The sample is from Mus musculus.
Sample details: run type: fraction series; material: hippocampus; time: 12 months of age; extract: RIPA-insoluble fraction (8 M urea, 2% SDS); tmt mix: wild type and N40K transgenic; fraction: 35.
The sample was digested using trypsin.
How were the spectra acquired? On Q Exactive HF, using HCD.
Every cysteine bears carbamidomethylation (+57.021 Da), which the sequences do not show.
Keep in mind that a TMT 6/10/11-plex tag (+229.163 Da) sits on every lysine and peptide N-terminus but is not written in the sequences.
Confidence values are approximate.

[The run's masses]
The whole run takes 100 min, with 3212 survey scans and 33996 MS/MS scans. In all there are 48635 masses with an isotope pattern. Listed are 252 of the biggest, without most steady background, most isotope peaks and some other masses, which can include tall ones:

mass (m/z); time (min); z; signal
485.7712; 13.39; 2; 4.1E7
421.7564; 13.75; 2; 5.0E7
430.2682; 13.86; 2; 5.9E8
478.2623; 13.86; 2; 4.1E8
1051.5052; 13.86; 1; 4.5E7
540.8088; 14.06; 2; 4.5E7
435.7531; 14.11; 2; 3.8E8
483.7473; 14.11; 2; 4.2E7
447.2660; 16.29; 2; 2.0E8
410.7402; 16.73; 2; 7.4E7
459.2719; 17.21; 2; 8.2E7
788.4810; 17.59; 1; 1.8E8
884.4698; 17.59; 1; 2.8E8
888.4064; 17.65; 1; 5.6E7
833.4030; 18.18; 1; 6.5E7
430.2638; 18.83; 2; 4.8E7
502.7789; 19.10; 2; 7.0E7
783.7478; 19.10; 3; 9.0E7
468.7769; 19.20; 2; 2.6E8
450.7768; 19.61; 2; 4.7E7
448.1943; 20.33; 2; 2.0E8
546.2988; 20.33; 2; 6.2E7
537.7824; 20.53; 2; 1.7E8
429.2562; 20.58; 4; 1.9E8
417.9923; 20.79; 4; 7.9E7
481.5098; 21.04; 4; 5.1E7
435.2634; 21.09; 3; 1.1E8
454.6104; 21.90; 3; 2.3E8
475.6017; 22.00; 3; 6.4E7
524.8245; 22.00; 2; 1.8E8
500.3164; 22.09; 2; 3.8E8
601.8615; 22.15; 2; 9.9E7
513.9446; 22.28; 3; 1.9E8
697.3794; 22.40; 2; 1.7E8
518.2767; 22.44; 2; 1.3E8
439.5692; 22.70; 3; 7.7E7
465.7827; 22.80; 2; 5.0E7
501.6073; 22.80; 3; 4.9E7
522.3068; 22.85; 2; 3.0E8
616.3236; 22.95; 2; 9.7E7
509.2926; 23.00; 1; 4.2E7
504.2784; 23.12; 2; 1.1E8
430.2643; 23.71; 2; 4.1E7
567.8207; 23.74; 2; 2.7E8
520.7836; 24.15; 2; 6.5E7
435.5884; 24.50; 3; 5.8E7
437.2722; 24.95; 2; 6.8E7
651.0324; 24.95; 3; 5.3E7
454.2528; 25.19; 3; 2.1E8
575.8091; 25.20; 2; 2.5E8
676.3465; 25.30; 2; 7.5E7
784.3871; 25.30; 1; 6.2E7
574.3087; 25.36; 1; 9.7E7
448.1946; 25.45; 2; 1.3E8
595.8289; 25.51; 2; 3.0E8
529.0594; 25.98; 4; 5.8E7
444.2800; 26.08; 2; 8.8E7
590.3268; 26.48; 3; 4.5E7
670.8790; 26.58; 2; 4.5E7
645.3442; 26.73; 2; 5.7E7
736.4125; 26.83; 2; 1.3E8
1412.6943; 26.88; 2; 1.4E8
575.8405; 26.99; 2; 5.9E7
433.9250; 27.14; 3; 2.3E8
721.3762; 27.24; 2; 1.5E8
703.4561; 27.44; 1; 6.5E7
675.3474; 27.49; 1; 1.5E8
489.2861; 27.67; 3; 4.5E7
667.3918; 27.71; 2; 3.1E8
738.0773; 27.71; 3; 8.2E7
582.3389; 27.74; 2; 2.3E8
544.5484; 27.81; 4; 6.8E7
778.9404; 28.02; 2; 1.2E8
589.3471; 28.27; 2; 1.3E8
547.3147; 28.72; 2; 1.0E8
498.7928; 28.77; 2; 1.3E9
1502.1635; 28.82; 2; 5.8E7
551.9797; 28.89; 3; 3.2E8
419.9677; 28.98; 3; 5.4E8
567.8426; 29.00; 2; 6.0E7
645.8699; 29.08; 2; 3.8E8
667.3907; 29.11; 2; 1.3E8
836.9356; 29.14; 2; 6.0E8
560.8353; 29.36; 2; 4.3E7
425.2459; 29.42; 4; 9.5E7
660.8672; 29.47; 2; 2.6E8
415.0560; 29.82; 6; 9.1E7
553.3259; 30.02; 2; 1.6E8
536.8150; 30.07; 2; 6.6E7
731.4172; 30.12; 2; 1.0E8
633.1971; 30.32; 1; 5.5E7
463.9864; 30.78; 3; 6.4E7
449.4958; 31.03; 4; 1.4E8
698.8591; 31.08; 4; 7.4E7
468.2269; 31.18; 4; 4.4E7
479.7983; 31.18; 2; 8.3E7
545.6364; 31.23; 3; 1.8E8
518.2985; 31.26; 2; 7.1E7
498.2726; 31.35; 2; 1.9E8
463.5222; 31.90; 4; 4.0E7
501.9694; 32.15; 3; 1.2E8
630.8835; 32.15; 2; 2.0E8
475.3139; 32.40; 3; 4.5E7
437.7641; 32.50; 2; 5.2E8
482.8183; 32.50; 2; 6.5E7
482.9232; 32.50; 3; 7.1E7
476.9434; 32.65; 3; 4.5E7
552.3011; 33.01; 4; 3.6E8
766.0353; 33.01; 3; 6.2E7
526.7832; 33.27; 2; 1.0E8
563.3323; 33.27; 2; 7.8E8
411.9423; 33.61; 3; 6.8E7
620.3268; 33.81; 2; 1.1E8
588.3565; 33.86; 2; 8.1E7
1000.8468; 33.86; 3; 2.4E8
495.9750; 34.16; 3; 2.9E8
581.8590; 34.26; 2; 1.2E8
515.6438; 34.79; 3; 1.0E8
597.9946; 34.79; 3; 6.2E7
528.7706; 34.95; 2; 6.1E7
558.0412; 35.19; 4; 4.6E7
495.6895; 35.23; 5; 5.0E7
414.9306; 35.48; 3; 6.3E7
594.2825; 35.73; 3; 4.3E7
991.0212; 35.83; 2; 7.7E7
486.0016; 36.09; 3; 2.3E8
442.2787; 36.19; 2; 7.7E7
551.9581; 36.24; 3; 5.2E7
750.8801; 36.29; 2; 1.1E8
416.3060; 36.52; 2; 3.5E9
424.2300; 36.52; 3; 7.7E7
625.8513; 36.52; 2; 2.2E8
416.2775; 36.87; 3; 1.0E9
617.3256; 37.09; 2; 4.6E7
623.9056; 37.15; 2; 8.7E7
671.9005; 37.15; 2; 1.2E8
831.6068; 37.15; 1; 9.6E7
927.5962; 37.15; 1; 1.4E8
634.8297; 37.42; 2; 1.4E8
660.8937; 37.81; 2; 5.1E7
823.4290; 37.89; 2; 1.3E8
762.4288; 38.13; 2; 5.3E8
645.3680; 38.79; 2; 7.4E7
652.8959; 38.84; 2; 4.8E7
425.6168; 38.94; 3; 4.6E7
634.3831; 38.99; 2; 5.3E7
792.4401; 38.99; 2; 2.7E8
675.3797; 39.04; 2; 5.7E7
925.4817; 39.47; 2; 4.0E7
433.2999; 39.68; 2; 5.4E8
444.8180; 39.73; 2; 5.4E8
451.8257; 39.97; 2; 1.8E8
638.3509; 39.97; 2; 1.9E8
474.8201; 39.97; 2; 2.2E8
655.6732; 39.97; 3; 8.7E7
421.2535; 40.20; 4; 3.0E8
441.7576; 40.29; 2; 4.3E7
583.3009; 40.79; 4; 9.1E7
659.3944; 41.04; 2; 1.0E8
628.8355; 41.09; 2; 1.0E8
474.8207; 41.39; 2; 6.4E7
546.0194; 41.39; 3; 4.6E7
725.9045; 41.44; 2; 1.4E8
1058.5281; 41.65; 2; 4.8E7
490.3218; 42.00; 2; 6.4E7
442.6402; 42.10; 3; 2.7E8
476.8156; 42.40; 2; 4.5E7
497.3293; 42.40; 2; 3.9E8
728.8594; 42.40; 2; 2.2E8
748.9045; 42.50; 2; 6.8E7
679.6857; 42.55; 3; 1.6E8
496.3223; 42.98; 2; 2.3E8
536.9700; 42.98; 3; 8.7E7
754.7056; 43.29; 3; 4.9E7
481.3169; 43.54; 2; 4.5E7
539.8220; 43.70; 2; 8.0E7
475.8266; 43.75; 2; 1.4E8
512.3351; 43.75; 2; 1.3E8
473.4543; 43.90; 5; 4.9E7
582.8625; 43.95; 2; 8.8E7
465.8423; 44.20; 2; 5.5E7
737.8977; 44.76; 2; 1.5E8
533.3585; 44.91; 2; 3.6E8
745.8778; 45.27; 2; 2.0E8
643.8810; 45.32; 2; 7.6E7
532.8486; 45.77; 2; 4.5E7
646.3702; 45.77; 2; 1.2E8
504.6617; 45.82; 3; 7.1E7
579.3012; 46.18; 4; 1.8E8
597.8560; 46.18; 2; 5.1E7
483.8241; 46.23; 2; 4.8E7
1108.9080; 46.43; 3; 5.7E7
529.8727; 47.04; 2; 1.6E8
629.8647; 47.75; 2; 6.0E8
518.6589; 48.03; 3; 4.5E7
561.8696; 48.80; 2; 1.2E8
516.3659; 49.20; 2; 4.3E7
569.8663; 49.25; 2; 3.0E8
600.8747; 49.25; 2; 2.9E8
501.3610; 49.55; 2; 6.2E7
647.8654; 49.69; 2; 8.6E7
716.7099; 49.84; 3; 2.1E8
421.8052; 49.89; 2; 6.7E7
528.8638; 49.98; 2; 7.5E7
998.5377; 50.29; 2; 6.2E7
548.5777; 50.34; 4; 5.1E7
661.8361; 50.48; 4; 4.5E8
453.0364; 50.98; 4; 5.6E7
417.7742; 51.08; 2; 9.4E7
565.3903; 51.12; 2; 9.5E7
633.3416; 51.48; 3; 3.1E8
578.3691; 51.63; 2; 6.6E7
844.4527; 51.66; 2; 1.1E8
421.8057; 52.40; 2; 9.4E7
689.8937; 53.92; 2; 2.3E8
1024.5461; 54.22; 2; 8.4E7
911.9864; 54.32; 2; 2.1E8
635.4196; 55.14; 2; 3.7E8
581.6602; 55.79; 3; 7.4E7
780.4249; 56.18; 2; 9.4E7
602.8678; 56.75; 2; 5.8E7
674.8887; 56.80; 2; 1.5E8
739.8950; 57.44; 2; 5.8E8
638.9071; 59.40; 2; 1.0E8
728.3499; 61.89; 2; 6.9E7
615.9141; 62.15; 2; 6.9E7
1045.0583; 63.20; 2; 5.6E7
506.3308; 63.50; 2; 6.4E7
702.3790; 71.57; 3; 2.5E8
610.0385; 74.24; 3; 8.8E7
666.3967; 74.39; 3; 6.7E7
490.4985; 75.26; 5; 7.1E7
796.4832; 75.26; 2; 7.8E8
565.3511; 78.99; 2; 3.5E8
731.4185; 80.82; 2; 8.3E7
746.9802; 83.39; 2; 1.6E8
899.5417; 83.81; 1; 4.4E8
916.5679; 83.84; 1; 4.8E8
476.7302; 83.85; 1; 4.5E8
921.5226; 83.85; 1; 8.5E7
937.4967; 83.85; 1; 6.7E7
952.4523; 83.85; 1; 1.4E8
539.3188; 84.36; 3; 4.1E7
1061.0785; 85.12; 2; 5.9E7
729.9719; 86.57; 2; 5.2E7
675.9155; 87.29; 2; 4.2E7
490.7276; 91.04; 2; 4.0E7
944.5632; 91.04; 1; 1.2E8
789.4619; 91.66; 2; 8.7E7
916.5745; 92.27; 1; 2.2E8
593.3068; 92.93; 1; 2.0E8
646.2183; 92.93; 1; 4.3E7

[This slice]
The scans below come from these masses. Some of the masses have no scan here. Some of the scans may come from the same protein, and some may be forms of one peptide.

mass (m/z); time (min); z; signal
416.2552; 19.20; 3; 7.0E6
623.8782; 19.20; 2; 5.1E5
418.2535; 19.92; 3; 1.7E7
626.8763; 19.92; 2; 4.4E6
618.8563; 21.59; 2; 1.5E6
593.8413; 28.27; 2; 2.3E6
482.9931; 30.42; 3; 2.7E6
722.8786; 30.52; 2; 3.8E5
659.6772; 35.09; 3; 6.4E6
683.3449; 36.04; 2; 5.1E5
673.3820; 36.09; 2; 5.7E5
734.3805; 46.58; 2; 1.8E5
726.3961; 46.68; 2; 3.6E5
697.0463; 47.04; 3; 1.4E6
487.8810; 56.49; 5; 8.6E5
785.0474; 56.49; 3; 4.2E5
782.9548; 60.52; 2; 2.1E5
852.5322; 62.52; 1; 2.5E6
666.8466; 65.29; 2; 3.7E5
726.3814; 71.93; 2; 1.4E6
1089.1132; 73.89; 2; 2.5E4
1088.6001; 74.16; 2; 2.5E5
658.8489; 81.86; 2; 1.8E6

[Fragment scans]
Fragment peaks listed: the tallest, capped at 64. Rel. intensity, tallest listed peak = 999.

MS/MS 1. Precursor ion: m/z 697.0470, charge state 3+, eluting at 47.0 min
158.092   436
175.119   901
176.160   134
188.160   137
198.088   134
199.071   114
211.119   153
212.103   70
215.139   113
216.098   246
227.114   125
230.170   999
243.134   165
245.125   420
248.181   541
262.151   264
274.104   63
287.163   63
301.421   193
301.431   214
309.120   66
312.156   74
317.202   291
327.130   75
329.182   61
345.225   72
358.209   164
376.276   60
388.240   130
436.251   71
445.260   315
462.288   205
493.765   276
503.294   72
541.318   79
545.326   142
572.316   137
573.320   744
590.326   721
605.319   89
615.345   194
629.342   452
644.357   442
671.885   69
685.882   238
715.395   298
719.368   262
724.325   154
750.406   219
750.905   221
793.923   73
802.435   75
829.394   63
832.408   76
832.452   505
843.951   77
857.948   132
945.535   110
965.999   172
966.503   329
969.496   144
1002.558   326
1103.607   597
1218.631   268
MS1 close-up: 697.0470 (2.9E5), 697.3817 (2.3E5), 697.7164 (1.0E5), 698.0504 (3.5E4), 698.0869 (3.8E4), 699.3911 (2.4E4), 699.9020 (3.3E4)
Peak labels: 175.119: y1 +R | 262.151: y2 +S | 503.294: y4 +QL | 590.326: y5 +S | 719.368: y6 +E | 832.452: y7 +L | 945.535: y8 +L | 1002.558: y9 +G | 1103.607: y10 +T | 1218.631: y11 +N[Deamidated] | 317.202: b1 +S | 388.240: b2 +A | 445.260: b3 +G | 573.320: b4 +Q | 644.357: b5 +A | 715.395: b6 +A | 436.251: b7(2+) +R | 493.765: b8(2+) +N[Deamidated] | 629.342: b11(2+) +TGL | 685.882: b12(2+) +L | 750.406: b13(2+) +E | 793.923: b14(2+) +S | 857.948: b15(2+) +Q | 158.092: y1-17 | 245.125: y2-17 | 358.209: y3-17 | 572.316: y5-18 | 969.496: b8-17 | 545.326: a4 | 198.088: int. SQ-18 | 215.139: int. LE-28 | 216.098: int. SQ | 243.134: int. LE | 274.104: int. N[Deamidated]TG | 329.182: int. SQL | 230.170: cleaved tag | 750.905: b13(2+) isotope
Call: SAGQAARN[Deamidated]TGLLESQLSR
Probability correct: 0.99
Source protein: TNF receptor-associated factor 3 (Traf3, Q60803)

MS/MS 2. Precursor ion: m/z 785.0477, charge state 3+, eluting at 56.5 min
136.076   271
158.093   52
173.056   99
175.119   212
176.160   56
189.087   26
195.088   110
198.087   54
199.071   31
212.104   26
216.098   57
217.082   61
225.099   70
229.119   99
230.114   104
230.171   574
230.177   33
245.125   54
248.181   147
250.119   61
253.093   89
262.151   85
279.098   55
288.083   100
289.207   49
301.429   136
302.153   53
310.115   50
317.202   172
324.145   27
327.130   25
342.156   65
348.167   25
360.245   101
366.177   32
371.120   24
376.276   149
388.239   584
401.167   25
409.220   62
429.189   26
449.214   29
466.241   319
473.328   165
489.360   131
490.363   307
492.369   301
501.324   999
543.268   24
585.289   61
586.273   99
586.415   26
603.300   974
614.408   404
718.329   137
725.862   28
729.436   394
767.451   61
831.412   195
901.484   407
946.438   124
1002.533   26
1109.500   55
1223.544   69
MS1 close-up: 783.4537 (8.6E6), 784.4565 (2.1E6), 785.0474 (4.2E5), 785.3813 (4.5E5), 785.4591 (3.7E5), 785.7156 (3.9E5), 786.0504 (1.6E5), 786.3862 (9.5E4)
Peak labels: 175.119: y1 +R | 262.151: y2 +S | 409.220: y3 +F | 466.241: y4 +G | 603.300: y5 +H | 302.153: y5(2+) | 718.329: y6 +D | 831.412: y7 +L | 946.438: y8 +D | 1109.500: y9 +Y | 1223.544: y10 +N | 317.202: b1 +S | 388.239: b2 +A | 501.324: b3 +L | 614.408: b4 +L | 729.436: b5 +D | 901.484: b7 +GD | 1002.533: b8 +T | 158.093: y1-17 | 245.125: y2-17 | 449.214: y4-17 | 585.289: y5-18 | 586.273: y5-17 | 289.207: a1 | 360.245: a2 | 473.328: a3 | 586.415: a4 | 173.056: int. DG | 189.087: int. DT-28 | 195.088: int. HG | 199.071: int. DT-18 | 212.104: int. TQ-18 | 217.082: int. DT | 225.099: int. DH-28 | 229.119: int. LD | 230.114: int. TQ | 253.093: int. DH | 279.098: int. YD | 288.083: int. DGD | 310.115: int. DHG | 342.156: int. HGF | 366.177: int. LDH | 401.167: int. LDGD | 429.189: int. HGFS | 136.076: immonium Y | 230.171: cleaved tag
Call: SALLDGDTQNYDLDHGFSR
Probability correct: 0.99
Source protein: BTB/POZ domain-containing protein 9 (Btbd9, Q8C726)

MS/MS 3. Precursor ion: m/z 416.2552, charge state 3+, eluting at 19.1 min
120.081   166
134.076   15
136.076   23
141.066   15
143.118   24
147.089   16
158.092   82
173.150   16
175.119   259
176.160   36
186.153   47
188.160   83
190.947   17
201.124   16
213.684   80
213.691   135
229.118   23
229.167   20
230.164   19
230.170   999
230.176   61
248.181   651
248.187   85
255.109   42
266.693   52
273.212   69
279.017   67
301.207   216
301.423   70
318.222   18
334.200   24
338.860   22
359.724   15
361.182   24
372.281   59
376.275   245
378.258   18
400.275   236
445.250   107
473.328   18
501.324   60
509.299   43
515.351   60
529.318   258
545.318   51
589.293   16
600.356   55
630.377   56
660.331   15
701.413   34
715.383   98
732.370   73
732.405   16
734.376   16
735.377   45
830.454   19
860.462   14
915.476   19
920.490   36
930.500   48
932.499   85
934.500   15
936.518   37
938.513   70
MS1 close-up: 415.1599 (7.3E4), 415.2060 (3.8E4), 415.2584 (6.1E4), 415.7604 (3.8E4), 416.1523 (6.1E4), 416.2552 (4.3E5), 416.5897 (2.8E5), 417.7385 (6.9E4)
Peak labels: 376.275: y1 +K | 266.693: y2(2+) +R | 359.724: y4(2+) +AD | 301.207: b1 +A | 400.275: b2 +V | 529.318: b3 +E | 600.356: b4 +A | 715.383: b5 +D | 515.351: y2-17 | 630.377: y3-17 | 701.413: y4-17 | 830.454: y5-17 | 273.212: a1 | 372.281: a2 | 501.324: a3 | 230.170: cleaved tag
Call: AVEADRK
Probability correct: 0.99
Source protein: Sorbin and SH3 domain containing 1 (Sorbs1, A0A5F8MPJ2)

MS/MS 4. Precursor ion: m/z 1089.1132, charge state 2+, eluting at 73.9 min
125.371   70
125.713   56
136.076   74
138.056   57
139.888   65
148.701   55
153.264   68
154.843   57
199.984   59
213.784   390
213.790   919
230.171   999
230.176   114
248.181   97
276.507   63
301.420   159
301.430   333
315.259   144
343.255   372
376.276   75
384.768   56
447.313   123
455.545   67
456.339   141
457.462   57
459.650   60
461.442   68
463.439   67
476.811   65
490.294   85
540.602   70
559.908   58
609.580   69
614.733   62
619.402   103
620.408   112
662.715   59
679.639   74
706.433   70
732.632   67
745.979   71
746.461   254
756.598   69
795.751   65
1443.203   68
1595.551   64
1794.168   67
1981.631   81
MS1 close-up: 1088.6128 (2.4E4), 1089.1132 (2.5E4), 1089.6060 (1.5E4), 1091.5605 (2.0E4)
Peak labels: 376.276: y1 +K | 447.313: y2 +A | 746.461: y5 +PTT | 343.255: b1 +I | 456.339: b2 +L | 619.402: b3 +Y | 706.433: b4 +S | 315.259: a1 | 136.076: immonium Y | 230.171: cleaved tag | 620.408: b3 isotope
Call: ILYSYGYGANVPTTAK with an M+1 precursor
Probability correct: 0.90
Source protein: Progesterone immunomodulatory binding factor 1 (Pibf1, E9Q6K3)

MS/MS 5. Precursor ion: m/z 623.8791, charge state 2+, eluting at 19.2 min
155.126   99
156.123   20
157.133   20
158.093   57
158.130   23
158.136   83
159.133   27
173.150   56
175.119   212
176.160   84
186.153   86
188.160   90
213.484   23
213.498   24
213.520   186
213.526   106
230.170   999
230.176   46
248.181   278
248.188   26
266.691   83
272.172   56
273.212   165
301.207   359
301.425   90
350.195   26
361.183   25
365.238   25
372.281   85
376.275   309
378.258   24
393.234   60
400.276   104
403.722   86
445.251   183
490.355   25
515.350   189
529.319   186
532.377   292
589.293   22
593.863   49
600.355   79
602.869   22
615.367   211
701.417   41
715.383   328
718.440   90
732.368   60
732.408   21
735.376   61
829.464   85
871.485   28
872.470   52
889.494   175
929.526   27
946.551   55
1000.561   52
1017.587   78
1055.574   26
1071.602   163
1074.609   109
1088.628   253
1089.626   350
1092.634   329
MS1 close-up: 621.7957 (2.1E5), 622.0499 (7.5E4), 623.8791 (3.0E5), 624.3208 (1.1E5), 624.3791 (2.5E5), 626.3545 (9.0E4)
Same neutral mass as scan 3, in a different charge state and at about the same time. Recurring here: that scan's b1, b2, b3, b4, b5 and y1.
Peak labels: 376.275: y1 +K | 532.377: y2 +R | 718.440: y4 +AD | 946.551: y6 +VE | 301.207: b1 +A | 400.276: b2 +V | 529.319: b3 +E | 600.355: b4 +A | 715.383: b5 +D | 871.485: b6 +R | 515.350: y2-17 | 701.417: y4-17 | 929.526: y6-17 | 273.212: a1 | 372.281: a2 | 615.367: prec-17(2+) | 230.170: cleaved tag
Call: AVEADRK
Probability correct: 0.99
Source protein: Sorbin and SH3 domain containing 1 (Sorbs1, A0A5F8MPJ2)

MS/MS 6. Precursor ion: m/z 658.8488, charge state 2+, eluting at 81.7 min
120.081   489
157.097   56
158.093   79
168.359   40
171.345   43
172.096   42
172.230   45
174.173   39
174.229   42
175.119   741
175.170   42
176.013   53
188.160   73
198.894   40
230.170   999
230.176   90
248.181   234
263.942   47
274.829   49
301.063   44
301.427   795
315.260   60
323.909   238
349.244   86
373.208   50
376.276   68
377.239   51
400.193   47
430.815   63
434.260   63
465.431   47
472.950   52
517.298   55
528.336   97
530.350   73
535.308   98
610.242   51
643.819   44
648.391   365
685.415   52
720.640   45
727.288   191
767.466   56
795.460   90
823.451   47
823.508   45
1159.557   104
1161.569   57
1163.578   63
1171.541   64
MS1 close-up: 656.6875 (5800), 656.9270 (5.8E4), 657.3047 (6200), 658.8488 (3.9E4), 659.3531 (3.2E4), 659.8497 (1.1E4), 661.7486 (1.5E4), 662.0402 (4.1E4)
Peak labels: 175.119: y1 +R | 377.239: b1 +F | 434.260: b2 +G | 535.308: b3 +T | 648.391: b4 +L | 795.460: b5 +F | 158.093: y1-17 | 517.298: b3-18 | 349.244: a1 | 767.466: a5 | 120.081: immonium F | 230.170: cleaved tag
Call: FGTLFTMDR
Probability correct: 0.98
Source protein: Transforming growth factor-beta-induced protein ig-h3 (Tgfbi, P82198)

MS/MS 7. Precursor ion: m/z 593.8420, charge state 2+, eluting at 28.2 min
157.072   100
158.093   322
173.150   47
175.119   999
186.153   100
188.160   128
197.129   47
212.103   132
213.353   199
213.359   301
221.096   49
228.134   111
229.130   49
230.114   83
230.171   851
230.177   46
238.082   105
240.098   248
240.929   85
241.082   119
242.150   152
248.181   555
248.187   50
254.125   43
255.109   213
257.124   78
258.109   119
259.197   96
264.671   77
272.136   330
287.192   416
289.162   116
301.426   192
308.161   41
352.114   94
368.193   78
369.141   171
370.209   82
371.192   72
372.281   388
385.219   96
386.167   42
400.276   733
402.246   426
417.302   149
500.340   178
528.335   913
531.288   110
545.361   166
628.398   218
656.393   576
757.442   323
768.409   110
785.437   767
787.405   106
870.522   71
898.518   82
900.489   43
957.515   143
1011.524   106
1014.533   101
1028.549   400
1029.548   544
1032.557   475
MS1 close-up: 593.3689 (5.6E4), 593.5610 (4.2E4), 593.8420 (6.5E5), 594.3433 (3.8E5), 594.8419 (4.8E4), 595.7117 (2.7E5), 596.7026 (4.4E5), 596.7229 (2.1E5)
Peak labels: 175.119: y1 +R | 289.162: y2 +N | 402.246: y3 +L | 531.288: y4 +E | 787.405: y6 +QQ | 900.489: y7 +L | 287.192: b1 +G | 400.276: b2 +L | 528.335: b3 +Q | 656.393: b4 +Q | 785.437: b5 +E | 898.518: b6 +L | 158.093: y1-17 | 272.136: y2-17 | 385.219: y3-17 | 768.409: b5-17 | 259.197: a1 | 372.281: a2 | 500.340: a3 | 628.398: a4 | 757.442: a5 | 870.522: a6 | 228.134: int. LN | 229.130: int. QQ-28 | 230.114: int. QE-28 | 240.098: int. QE-18 | 242.150: int. LQ | 257.124: int. QQ | 258.109: int. QE | 370.209: int. LQQ | 371.192: int. QEL | 386.167: int. QQE | 230.171: cleaved tag
Call: GLQQELNR
Probability correct: 0.99
Source protein: Phospholipase DDHD1 (Ddhd1, Q80YA3)

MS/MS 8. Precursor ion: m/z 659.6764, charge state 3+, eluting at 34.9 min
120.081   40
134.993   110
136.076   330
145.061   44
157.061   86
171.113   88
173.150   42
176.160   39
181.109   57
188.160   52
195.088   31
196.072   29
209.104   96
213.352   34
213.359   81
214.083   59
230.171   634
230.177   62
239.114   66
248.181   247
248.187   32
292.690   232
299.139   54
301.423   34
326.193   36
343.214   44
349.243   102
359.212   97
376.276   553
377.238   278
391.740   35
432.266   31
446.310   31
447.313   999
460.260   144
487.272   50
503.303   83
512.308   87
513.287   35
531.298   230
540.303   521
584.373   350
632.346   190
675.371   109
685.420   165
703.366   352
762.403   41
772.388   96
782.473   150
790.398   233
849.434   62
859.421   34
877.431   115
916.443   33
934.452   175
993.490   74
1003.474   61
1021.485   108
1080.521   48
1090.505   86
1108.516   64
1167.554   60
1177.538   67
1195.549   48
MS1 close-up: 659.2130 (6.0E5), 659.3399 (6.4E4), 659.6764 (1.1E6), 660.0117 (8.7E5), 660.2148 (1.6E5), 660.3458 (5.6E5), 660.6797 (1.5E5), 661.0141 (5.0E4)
Peak labels: 376.276: y1 +K | 447.313: y2 +A | 584.373: y3 +H | 292.690: y3(2+) | 685.420: y4 +T | 343.214: y4(2+) | 782.473: y5 +P | 391.740: y5(2+) | 377.238: b1 +F | 540.303: b2 +Y | 703.366: b3 +Y | 790.398: b4 +S | 877.431: b5 +S | 934.452: b6 +G | 1021.485: b7 +S | 1108.516: b8 +S | 1195.549: b9 +S | 513.287: y8-18(2+) | 772.388: b4-18 | 859.421: b5-18 | 916.443: b6-18 | 1003.474: b7-18 | 1090.505: b8-18 | 1177.538: b9-18 | 349.243: a1 | 512.308: a2 | 675.371: a3 | 762.403: a4 | 849.434: a5 | 993.490: a7 | 1080.521: a8 | 1167.554: a9 | 145.061: int. SG | 181.109: int. HA-28 | 209.104: int. HA | 239.114: int. TH | 120.081: immonium F | 136.076: immonium Y | 230.171: cleaved tag
Call: FYYSSGSSSPTHAK
Probability correct: 0.99
Source protein: Claudin-11 (Cldn11, Q60771)

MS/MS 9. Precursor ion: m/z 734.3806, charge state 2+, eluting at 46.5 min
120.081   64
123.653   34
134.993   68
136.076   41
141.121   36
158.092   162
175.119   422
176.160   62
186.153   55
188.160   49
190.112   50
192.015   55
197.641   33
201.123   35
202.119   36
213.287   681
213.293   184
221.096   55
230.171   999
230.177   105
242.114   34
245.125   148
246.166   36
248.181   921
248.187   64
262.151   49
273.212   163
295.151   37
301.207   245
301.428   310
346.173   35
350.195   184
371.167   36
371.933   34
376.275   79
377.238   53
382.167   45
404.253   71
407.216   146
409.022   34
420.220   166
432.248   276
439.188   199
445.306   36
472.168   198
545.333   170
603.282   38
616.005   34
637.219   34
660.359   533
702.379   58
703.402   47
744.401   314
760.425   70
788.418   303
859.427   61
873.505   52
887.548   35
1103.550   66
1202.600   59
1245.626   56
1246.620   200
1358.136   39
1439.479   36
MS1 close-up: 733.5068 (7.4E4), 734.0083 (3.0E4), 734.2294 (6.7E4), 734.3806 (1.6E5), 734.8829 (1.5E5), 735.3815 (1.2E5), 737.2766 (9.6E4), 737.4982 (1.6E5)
Peak labels: 175.119: y1 +R | 262.151: y2 +S | 420.220: y4 +GT | 301.207: b1 +A | 432.248: b2 +M | 545.333: b3 +L | 660.359: b4 +D | 788.418: b5 +Q | 158.092: y1-17 | 245.125: y2-17 | 346.173: y3-17 | 744.401: y7-64 | 859.427: y8-64 | 1103.550: y10-64 | 273.212: a1 | 404.253: a2 | 760.425: a5 | 702.379: prec-64(2+) | 230.171: cleaved tag
Call: AMLDQLM[Oxidation]GTSR
Probability correct: 0.99
Source protein: Putative RNA-binding protein Luc7-like 2 (Luc7l2, Q7TNC4)

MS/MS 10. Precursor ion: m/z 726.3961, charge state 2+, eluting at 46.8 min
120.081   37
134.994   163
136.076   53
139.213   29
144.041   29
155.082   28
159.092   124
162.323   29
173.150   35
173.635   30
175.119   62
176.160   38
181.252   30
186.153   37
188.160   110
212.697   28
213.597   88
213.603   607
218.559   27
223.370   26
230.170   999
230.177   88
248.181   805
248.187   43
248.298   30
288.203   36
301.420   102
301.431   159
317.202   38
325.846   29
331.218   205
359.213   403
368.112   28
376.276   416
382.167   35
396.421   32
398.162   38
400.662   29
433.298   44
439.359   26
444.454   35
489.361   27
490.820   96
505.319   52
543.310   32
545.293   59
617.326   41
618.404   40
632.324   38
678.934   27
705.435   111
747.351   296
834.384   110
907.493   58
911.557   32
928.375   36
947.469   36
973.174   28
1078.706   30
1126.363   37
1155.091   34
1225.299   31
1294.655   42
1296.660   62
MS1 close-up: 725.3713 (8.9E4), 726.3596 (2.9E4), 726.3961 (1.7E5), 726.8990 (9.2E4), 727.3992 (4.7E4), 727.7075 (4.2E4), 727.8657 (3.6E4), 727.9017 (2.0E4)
Peak labels: 376.276: y1 +K | 505.319: y2 +E | 618.404: y3 +L | 705.435: y4 +S | 907.493: y6 +SN[Deamidated] | 359.213: b1 +E | 545.293: b2 +W | 632.324: b3 +S | 747.351: b4 +N[Deamidated] | 834.384: b5 +S | 947.469: b6 +L | 331.218: a1 | 159.092: immonium W | 230.170: cleaved tag
Call: EWSN[Deamidated]SLEK
Probability correct: 0.99
Source protein: TNF receptor-associated factor 3 (Traf3, Q60803)

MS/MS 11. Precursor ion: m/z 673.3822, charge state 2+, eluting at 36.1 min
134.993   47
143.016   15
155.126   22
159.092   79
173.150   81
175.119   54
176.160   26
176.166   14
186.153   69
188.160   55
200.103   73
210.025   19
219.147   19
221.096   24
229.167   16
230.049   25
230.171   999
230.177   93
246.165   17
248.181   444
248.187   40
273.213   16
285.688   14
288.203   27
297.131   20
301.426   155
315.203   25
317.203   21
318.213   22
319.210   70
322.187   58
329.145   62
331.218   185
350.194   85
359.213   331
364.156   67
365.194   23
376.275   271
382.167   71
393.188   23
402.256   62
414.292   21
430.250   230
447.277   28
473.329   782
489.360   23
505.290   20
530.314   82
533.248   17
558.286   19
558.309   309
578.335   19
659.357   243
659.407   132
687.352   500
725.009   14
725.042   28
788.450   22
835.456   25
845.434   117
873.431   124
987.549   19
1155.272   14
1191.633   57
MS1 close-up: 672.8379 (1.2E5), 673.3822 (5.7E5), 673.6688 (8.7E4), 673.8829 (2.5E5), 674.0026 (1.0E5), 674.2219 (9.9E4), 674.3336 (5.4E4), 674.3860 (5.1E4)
Peak labels: 376.275: y1 +K | 473.329: y2 +P | 659.407: y3 +W | 788.450: y4 +E | 987.549: y6 +AQ | 359.213: b1 +E | 430.250: b2 +A | 558.309: b3 +Q | 687.352: b4 +E | 873.431: b5 +W | 331.218: a1 | 402.256: a2 | 530.314: a3 | 659.357: a4 | 845.434: a5 | 200.103: int. AQ | 329.145: int. AQE | 159.092: immonium W | 230.171: cleaved tag
Call: EAQEWPK
Probability correct: 0.99
Source protein: Progesterone immunomodulatory binding factor 1 (Pibf1, E9Q6K3)

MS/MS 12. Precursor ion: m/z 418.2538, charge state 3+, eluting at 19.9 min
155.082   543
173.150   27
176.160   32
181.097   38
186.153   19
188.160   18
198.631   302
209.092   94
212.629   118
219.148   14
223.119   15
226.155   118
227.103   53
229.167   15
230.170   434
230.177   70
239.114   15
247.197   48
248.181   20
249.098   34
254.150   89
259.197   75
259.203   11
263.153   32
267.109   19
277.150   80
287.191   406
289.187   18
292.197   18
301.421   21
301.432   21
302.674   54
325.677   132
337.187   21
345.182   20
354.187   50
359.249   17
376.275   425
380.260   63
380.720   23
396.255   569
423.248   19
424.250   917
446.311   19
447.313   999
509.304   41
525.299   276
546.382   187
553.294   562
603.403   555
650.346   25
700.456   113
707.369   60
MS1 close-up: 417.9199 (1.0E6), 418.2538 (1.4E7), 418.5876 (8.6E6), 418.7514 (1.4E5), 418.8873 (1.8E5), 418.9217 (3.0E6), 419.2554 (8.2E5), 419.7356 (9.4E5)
Peak labels: 376.275: y1 +K | 447.313: y2 +A | 546.382: y3 +V | 603.403: y4 +G | 700.456: y5 +P | 287.191: b1 +G | 424.250: b2 +H | 212.629: b2(2+) | 553.294: b3 +E | 277.150: b3(2+) | 650.346: b4 +P | 325.677: b4(2+) | 707.369: b5 +G | 354.187: b5(2+) | 359.249: y1-17 | 345.182: b5-18(2+) | 259.197: a1 | 396.255: a2 | 525.299: a3 | 155.082: int. PG | 209.092: int. EP-18 | 227.103: int. EP | 239.114: int. HE-28 | 249.098: int. HE-18 | 254.150: int. PGV | 267.109: int. HE | 230.170: cleaved tag
Call: GHEPGVAK
Probability correct: 0.99
Source protein: Claudin-11 (Cldn11, Q60771)

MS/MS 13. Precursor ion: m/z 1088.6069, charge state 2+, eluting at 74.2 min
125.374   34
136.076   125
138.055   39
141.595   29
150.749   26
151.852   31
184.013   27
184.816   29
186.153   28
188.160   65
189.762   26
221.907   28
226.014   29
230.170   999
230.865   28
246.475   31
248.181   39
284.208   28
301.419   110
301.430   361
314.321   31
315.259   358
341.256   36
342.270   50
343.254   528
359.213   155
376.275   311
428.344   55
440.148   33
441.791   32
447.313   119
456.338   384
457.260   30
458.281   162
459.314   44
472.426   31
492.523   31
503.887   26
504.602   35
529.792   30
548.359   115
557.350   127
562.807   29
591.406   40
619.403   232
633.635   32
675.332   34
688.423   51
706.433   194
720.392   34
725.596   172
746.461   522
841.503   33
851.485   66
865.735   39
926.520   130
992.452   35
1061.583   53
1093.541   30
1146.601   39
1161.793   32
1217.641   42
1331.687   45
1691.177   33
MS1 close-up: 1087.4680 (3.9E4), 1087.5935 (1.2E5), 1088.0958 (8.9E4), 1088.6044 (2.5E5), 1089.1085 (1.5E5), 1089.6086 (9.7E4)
Peak labels: 376.275: y1 +K | 447.313: y2 +A | 548.359: y3 +T | 746.461: y5 +PT | 343.254: b1 +I | 456.338: b2 +L | 619.403: b3 +Y | 706.433: b4 +S | 926.520: b6 +YG | 1146.601: b8 +YG | 1217.641: b9 +A | 1331.687: b10 +N | 688.423: b4-18 | 851.485: b5-18 | 315.259: a1 | 428.344: a2 | 591.406: a3 | 136.076: immonium Y | 230.170: cleaved tag
Call: ILYSYGYGANVPTTAK
Probability correct: 0.99
Source protein: Progesterone immunomodulatory binding factor 1 (Pibf1, E9Q6K3)

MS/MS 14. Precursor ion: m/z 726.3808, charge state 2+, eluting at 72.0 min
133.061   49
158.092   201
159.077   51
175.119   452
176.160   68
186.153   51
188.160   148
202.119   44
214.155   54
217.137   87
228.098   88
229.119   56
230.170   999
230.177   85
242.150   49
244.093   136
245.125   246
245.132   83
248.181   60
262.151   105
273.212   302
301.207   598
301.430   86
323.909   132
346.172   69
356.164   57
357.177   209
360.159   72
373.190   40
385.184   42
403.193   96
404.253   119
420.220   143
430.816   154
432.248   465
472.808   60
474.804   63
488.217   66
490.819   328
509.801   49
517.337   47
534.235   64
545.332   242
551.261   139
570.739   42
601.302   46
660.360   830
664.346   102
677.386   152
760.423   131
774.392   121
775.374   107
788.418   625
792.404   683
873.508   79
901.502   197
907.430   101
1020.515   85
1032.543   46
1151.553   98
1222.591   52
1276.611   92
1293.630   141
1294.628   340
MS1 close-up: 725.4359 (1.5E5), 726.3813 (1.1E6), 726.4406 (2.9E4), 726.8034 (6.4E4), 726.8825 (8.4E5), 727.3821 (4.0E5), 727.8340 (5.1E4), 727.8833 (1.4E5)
Relative to scan 9, this peptide measures about 16.00 Da lighter. The peaks in common include scan 9's b1, b2, b3, b4, b5, y1, y2 and y4.
Peak labels: 175.119: y1 +R | 262.151: y2 +S | 420.220: y4 +GT | 551.261: y5 +M | 664.346: y6 +L | 792.404: y7 +Q | 907.430: y8 +D | 1020.515: y9 +L | 1151.553: y10 +M | 301.207: b1 +A | 432.248: b2 +M | 545.332: b3 +L | 660.360: b4 +D | 788.418: b5 +Q | 901.502: b6 +L | 1032.543: b7 +M | 158.092: y1-17 | 245.125: y2-17 | 346.172: y3-17 | 403.193: y4-17 | 534.235: y5-17 | 774.392: y7-18 | 775.374: y7-17 | 273.212: a1 | 404.253: a2 | 517.337: a3 | 760.423: a5 | 873.508: a6 | 159.077: int. GT | 214.155: int. QL-28 | 217.137: int. ML-28 | 229.119: int. LD | 242.150: int. QL | 244.093: int. DQ | 245.132: int. ML | 357.177: int. LDQ | 360.159: int. MLD | 373.190: int. QLM | 488.217: int. MLDQ | 230.170: cleaved tag
Call: AMLDQLMGTSR
Probability correct: 0.99
Source protein: Putative RNA-binding protein Luc7-like 2 (Luc7l2, Q7TNC4)

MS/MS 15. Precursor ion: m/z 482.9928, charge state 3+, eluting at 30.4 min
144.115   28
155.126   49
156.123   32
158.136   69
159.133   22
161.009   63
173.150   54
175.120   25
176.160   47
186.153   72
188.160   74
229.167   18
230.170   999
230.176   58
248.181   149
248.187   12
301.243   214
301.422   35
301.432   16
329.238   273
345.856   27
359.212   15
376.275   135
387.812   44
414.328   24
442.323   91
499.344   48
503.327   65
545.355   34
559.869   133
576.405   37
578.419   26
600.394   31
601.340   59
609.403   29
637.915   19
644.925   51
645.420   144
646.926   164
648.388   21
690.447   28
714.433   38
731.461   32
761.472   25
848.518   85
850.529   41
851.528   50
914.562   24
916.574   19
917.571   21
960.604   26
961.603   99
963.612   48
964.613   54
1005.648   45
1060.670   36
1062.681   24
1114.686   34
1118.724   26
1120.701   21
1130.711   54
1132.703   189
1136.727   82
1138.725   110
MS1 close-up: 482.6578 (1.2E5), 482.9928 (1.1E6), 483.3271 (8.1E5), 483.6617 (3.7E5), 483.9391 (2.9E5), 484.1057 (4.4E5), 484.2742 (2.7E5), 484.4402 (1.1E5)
Peak labels: 376.275: y1 +K | 1005.648: y5 | 503.327: y5(2+) | 1118.724: y6 +I | 559.869: y6(2+) | 329.238: b1 +V | 442.323: b2 +I | 499.344: b3 +G | 600.394: b4 +T | 714.433: b5 +N | 301.243: a1 | 414.328: a2 | 230.170: cleaved tag
Call: VIGTNKK
Probability correct: 0.99
Source protein: Transforming growth factor-beta-induced protein ig-h3 (Tgfbi, P82198)

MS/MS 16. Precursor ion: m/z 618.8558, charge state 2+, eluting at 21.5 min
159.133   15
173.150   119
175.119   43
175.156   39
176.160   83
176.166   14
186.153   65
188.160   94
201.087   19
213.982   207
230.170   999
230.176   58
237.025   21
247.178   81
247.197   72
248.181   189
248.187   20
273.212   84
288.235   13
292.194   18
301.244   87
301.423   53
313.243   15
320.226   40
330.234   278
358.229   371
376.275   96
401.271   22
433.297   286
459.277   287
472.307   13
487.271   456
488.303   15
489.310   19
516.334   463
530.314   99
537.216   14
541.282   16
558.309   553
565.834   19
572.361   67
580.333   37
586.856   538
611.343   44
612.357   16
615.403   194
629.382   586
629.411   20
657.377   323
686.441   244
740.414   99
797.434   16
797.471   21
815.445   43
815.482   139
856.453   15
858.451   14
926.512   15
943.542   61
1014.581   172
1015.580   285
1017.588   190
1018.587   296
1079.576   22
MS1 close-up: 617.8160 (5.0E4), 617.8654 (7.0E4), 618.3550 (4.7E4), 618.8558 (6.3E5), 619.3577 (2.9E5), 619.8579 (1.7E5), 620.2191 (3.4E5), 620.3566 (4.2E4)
Peak labels: 376.275: y1 +K | 433.297: y2 +G | 580.333: y3 +M[Oxidation] | 358.229: b1 +Q | 487.271: b2 +E | 558.309: b3 +A | 657.377: b4 +V | 516.334: y3-64 | 615.403: y4-64 | 686.441: y5-64 | 815.482: y6-64 | 541.282: b3-17 | 740.414: b5-64 | 797.434: b6-64 | 330.234: a1 | 459.277: a2 | 530.314: a3 | 629.382: a4 | 586.856: prec-64(2+) | 230.170: cleaved tag
Call: QEAVM[Oxidation]GK
Probability correct: 0.99
Source protein: TNF receptor-associated factor 3 (Traf3, Q60803)

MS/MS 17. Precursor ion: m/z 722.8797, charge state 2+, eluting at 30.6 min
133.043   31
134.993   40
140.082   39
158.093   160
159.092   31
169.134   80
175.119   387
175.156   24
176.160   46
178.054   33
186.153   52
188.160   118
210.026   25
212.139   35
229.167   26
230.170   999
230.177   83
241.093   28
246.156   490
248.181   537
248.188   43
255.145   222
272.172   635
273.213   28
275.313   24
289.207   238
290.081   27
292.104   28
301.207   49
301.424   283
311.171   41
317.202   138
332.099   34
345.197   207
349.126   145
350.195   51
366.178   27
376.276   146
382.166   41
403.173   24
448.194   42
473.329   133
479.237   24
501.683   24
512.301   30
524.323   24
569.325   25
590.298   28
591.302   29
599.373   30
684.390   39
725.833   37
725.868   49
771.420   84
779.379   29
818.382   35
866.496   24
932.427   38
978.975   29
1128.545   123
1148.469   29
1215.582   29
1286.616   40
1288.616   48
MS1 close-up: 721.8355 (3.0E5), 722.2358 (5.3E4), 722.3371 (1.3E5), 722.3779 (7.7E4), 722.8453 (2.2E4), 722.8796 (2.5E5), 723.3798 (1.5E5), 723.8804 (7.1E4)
Peak labels: 175.119: y1 +R | 272.172: y2 +P | 818.382: y7 | 932.427: y8 +N | 1128.545: y10 +PV | 317.202: b1 +S | 684.390: b5 | 771.420: b6 +S | 158.093: y1-17 | 255.145: y2-17 | 866.496: b7-18 | 289.207: a1 | 311.171: int. PVN | 133.043: immonium C(cam) | 230.170: cleaved tag
Call: SPVNGSLCEPR
Probability correct: 0.99
Source protein: Nuclear envelope pore membrane protein POM 121 (Pom121, Q8K3Z9)

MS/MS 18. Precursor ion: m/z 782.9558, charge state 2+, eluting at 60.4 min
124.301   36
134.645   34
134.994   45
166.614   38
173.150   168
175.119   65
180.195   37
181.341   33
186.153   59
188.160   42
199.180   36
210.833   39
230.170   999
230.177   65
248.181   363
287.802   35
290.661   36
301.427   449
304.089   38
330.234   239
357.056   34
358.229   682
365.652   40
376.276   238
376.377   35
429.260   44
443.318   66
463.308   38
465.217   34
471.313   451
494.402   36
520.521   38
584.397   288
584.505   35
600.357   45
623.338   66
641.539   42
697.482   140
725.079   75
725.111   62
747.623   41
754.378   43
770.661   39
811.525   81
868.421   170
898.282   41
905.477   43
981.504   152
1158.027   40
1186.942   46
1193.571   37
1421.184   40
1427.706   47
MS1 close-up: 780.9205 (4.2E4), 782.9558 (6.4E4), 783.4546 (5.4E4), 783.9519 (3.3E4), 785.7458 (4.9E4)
Peak labels: 376.276: y1 +K | 463.308: y2 +S | 623.338: y3 +C | 754.378: y4 +M | 868.421: y5 +N | 981.504: y6 +I | 358.229: b1 +Q | 471.313: b2 +I | 584.397: b3 +I | 697.482: b4 +I | 811.525: b5 +N | 330.234: a1 | 443.318: a2 | 230.170: cleaved tag
Call: QIIINMCSK
Probability correct: 0.99
Source protein: Progesterone immunomodulatory binding factor 1 (Pibf1, E9Q6K3)

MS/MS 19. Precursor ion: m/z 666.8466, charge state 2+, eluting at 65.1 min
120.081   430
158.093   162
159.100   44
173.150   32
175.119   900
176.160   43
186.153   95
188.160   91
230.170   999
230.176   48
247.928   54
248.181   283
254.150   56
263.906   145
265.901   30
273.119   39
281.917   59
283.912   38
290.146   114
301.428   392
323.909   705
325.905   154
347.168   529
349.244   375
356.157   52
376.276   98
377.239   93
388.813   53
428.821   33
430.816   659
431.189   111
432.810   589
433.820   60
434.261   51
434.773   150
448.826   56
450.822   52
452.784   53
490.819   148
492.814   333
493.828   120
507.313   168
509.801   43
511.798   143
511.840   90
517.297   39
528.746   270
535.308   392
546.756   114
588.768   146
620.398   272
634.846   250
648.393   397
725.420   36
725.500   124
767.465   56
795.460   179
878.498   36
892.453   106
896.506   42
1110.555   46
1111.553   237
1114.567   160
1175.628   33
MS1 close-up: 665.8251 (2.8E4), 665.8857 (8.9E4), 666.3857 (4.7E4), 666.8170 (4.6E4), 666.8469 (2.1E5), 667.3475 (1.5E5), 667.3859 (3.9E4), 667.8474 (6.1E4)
Relative to scan 6, the neutral mass is about 16.00 Da heavier. The peaks in common include that scan's b1, b2, b3, b4, b5 and y1.
Peak labels: 175.119: y1 +R | 290.146: y2 +D | 377.239: b1 +F | 434.261: b2 +G | 535.308: b3 +T | 648.393: b4 +L | 795.460: b5 +F | 896.506: b6 +T | 158.093: y1-17 | 273.119: y2-17 | 892.453: y8-64 | 517.297: b3-18 | 878.498: b6-18 | 349.244: a1 | 507.313: a3 | 620.398: a4 | 767.465: a5 | 634.846: prec-64(2+) | 120.081: immonium F | 230.170: cleaved tag
Call: FGTLFTM[Oxidation]DR
Probability correct: 0.99
Source protein: Transforming growth factor-beta-induced protein ig-h3 (Tgfbi, P82198)

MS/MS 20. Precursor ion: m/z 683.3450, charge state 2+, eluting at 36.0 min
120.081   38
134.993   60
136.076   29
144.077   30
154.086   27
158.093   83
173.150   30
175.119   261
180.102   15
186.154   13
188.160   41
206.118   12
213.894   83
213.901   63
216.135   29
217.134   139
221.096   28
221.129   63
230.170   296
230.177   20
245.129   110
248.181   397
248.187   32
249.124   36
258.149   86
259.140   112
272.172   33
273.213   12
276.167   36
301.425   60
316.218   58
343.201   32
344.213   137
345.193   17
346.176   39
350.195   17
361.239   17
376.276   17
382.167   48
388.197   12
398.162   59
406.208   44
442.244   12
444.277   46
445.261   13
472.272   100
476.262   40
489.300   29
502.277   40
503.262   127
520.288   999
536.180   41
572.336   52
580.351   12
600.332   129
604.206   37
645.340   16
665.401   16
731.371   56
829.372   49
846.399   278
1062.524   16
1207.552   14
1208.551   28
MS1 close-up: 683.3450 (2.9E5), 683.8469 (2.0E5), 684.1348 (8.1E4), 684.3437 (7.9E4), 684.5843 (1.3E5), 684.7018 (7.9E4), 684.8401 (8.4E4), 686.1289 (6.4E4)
Peak labels: 175.119: y1 +R | 276.167: y2 +T | 520.288: y4 +PF | 344.213: b1 +N | 472.272: b2 +Q | 600.332: b3 +Q | 731.371: b4 +M | 846.399: b5 +D | 158.093: y1-17 | 259.140: y2-17 | 406.208: y3-17 | 502.277: y4-18 | 503.262: y4-17 | 829.372: b5-17 | 316.218: a1 | 444.277: a2 | 572.336: a3 | 217.134: int. PF-28 | 221.129: int. FT-28 | 245.129: int. PF | 249.124: int. FT | 346.176: int. PFT | 120.081: immonium F | 230.170: cleaved tag
Call: NQQMDPFTR
Probability correct: 0.99
Source protein: RNA polymerase-associated protein RTF1 homolog (Rtf1, A2AQ19)

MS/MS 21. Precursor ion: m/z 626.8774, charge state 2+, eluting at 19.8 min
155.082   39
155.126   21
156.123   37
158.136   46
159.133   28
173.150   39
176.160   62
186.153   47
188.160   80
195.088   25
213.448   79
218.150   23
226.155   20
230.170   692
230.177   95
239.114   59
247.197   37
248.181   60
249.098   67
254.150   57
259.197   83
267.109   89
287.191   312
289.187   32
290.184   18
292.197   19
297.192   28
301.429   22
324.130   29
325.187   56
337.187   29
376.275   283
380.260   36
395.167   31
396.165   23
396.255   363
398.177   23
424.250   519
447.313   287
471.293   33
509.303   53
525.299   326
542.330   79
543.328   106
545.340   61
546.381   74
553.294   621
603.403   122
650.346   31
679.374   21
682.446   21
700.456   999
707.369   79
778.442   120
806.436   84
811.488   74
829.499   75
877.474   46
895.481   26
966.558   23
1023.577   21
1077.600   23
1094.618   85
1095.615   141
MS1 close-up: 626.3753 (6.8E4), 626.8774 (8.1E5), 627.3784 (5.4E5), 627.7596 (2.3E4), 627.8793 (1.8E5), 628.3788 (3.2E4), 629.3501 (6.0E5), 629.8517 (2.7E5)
Same neutral mass as scan 12, at another charge and at about the same time. Shared peaks include that scan's b3, b4, b5, y1, y2, y3, y4 and y5.
Peak labels: 376.275: y1 +K | 447.313: y2 +A | 546.381: y3 +V | 603.403: y4 +G | 700.456: y5 +P | 829.499: y6 +E | 966.558: y7 +H | 287.191: b1 +G | 424.250: b2 +H | 553.294: b3 +E | 650.346: b4 +P | 707.369: b5 +G | 806.436: b6 +V | 877.474: b7 +A | 811.488: y6-18 | 259.197: a1 | 396.255: a2 | 525.299: a3 | 679.374: a5 | 778.442: a6 | 155.082: int. PG | 239.114: int. HE-28 | 249.098: int. HE-18 | 254.150: int. PGV | 267.109: int. HE | 325.187: int. PGVA | 230.170: cleaved tag
Call: GHEPGVAK
Probability correct: 0.99
Source protein: Claudin-11 (Cldn11, Q60771)

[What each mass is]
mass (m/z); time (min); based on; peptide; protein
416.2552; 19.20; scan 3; AVEADRK; Sorbs1
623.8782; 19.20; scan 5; AVEADRK; Sorbs1
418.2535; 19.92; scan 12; GHEPGVAK; Cldn11
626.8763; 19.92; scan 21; GHEPGVAK; Cldn11
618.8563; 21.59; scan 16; QEAVM[Oxidation]GK; Traf3
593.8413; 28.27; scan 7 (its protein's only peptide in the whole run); GLQQELNR; Ddhd1 (rests on one peptide)
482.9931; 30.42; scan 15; VIGTNKK; Tgfbi
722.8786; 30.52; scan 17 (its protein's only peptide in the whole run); SPVNGSLCEPR; Pom121 (rests on one peptide)
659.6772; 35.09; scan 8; FYYSSGSSSPTHAK; Cldn11
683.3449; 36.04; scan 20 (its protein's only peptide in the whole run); NQQMDPFTR; Rtf1 (rests on one peptide)
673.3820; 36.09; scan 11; EAQEWPK; Pibf1
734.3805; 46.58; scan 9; AMLDQLM[Oxidation]GTSR; Luc7l2
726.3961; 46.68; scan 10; EWSN[Deamidated]SLEK; Traf3
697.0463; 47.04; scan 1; SAGQAARN[Deamidated]TGLLESQLSR; Traf3
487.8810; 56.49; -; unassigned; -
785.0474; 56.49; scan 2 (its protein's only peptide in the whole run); SALLDGDTQNYDLDHGFSR; Btbd9 (rests on one peptide)
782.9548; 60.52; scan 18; QIIINMCSK; Pibf1
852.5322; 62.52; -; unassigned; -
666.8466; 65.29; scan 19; FGTLFTM[Oxidation]DR; Tgfbi
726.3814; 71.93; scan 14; AMLDQLMGTSR; Luc7l2
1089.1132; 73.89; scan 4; ILYSYGYGANVPTTAK with an M+1 precursor; Pibf1
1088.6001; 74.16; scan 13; ILYSYGYGANVPTTAK; Pibf1
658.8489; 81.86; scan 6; FGTLFTMDR; Tgfbi

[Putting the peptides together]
- Scans 1, 10 and 16: 3 peptides of TNF receptor-associated factor 3 (Traf3, Q60803). These scans cover residues 264-271, 369-386 and 429-435 of its 567 residues.
- Scans 4, 11, 13 and 18: 3 peptides of Progesterone immunomodulatory binding factor 1 (Pibf1, E9Q6K3). These scans cover residues 556-571, 690-698 and 744-750 of its 756 residues.
- Scans 6, 15 and 19: 2 peptides of Transforming growth factor-beta-induced protein ig-h3 (Tgfbi, P82198). These scans cover residues 54-60 and 488-496 of its 683 residues.
- Scans 8, 12 and 21: 2 peptides of Claudin-11 (Cldn11, Q60771). These scans cover residues 109-116 and 190-203 of its 207 residues.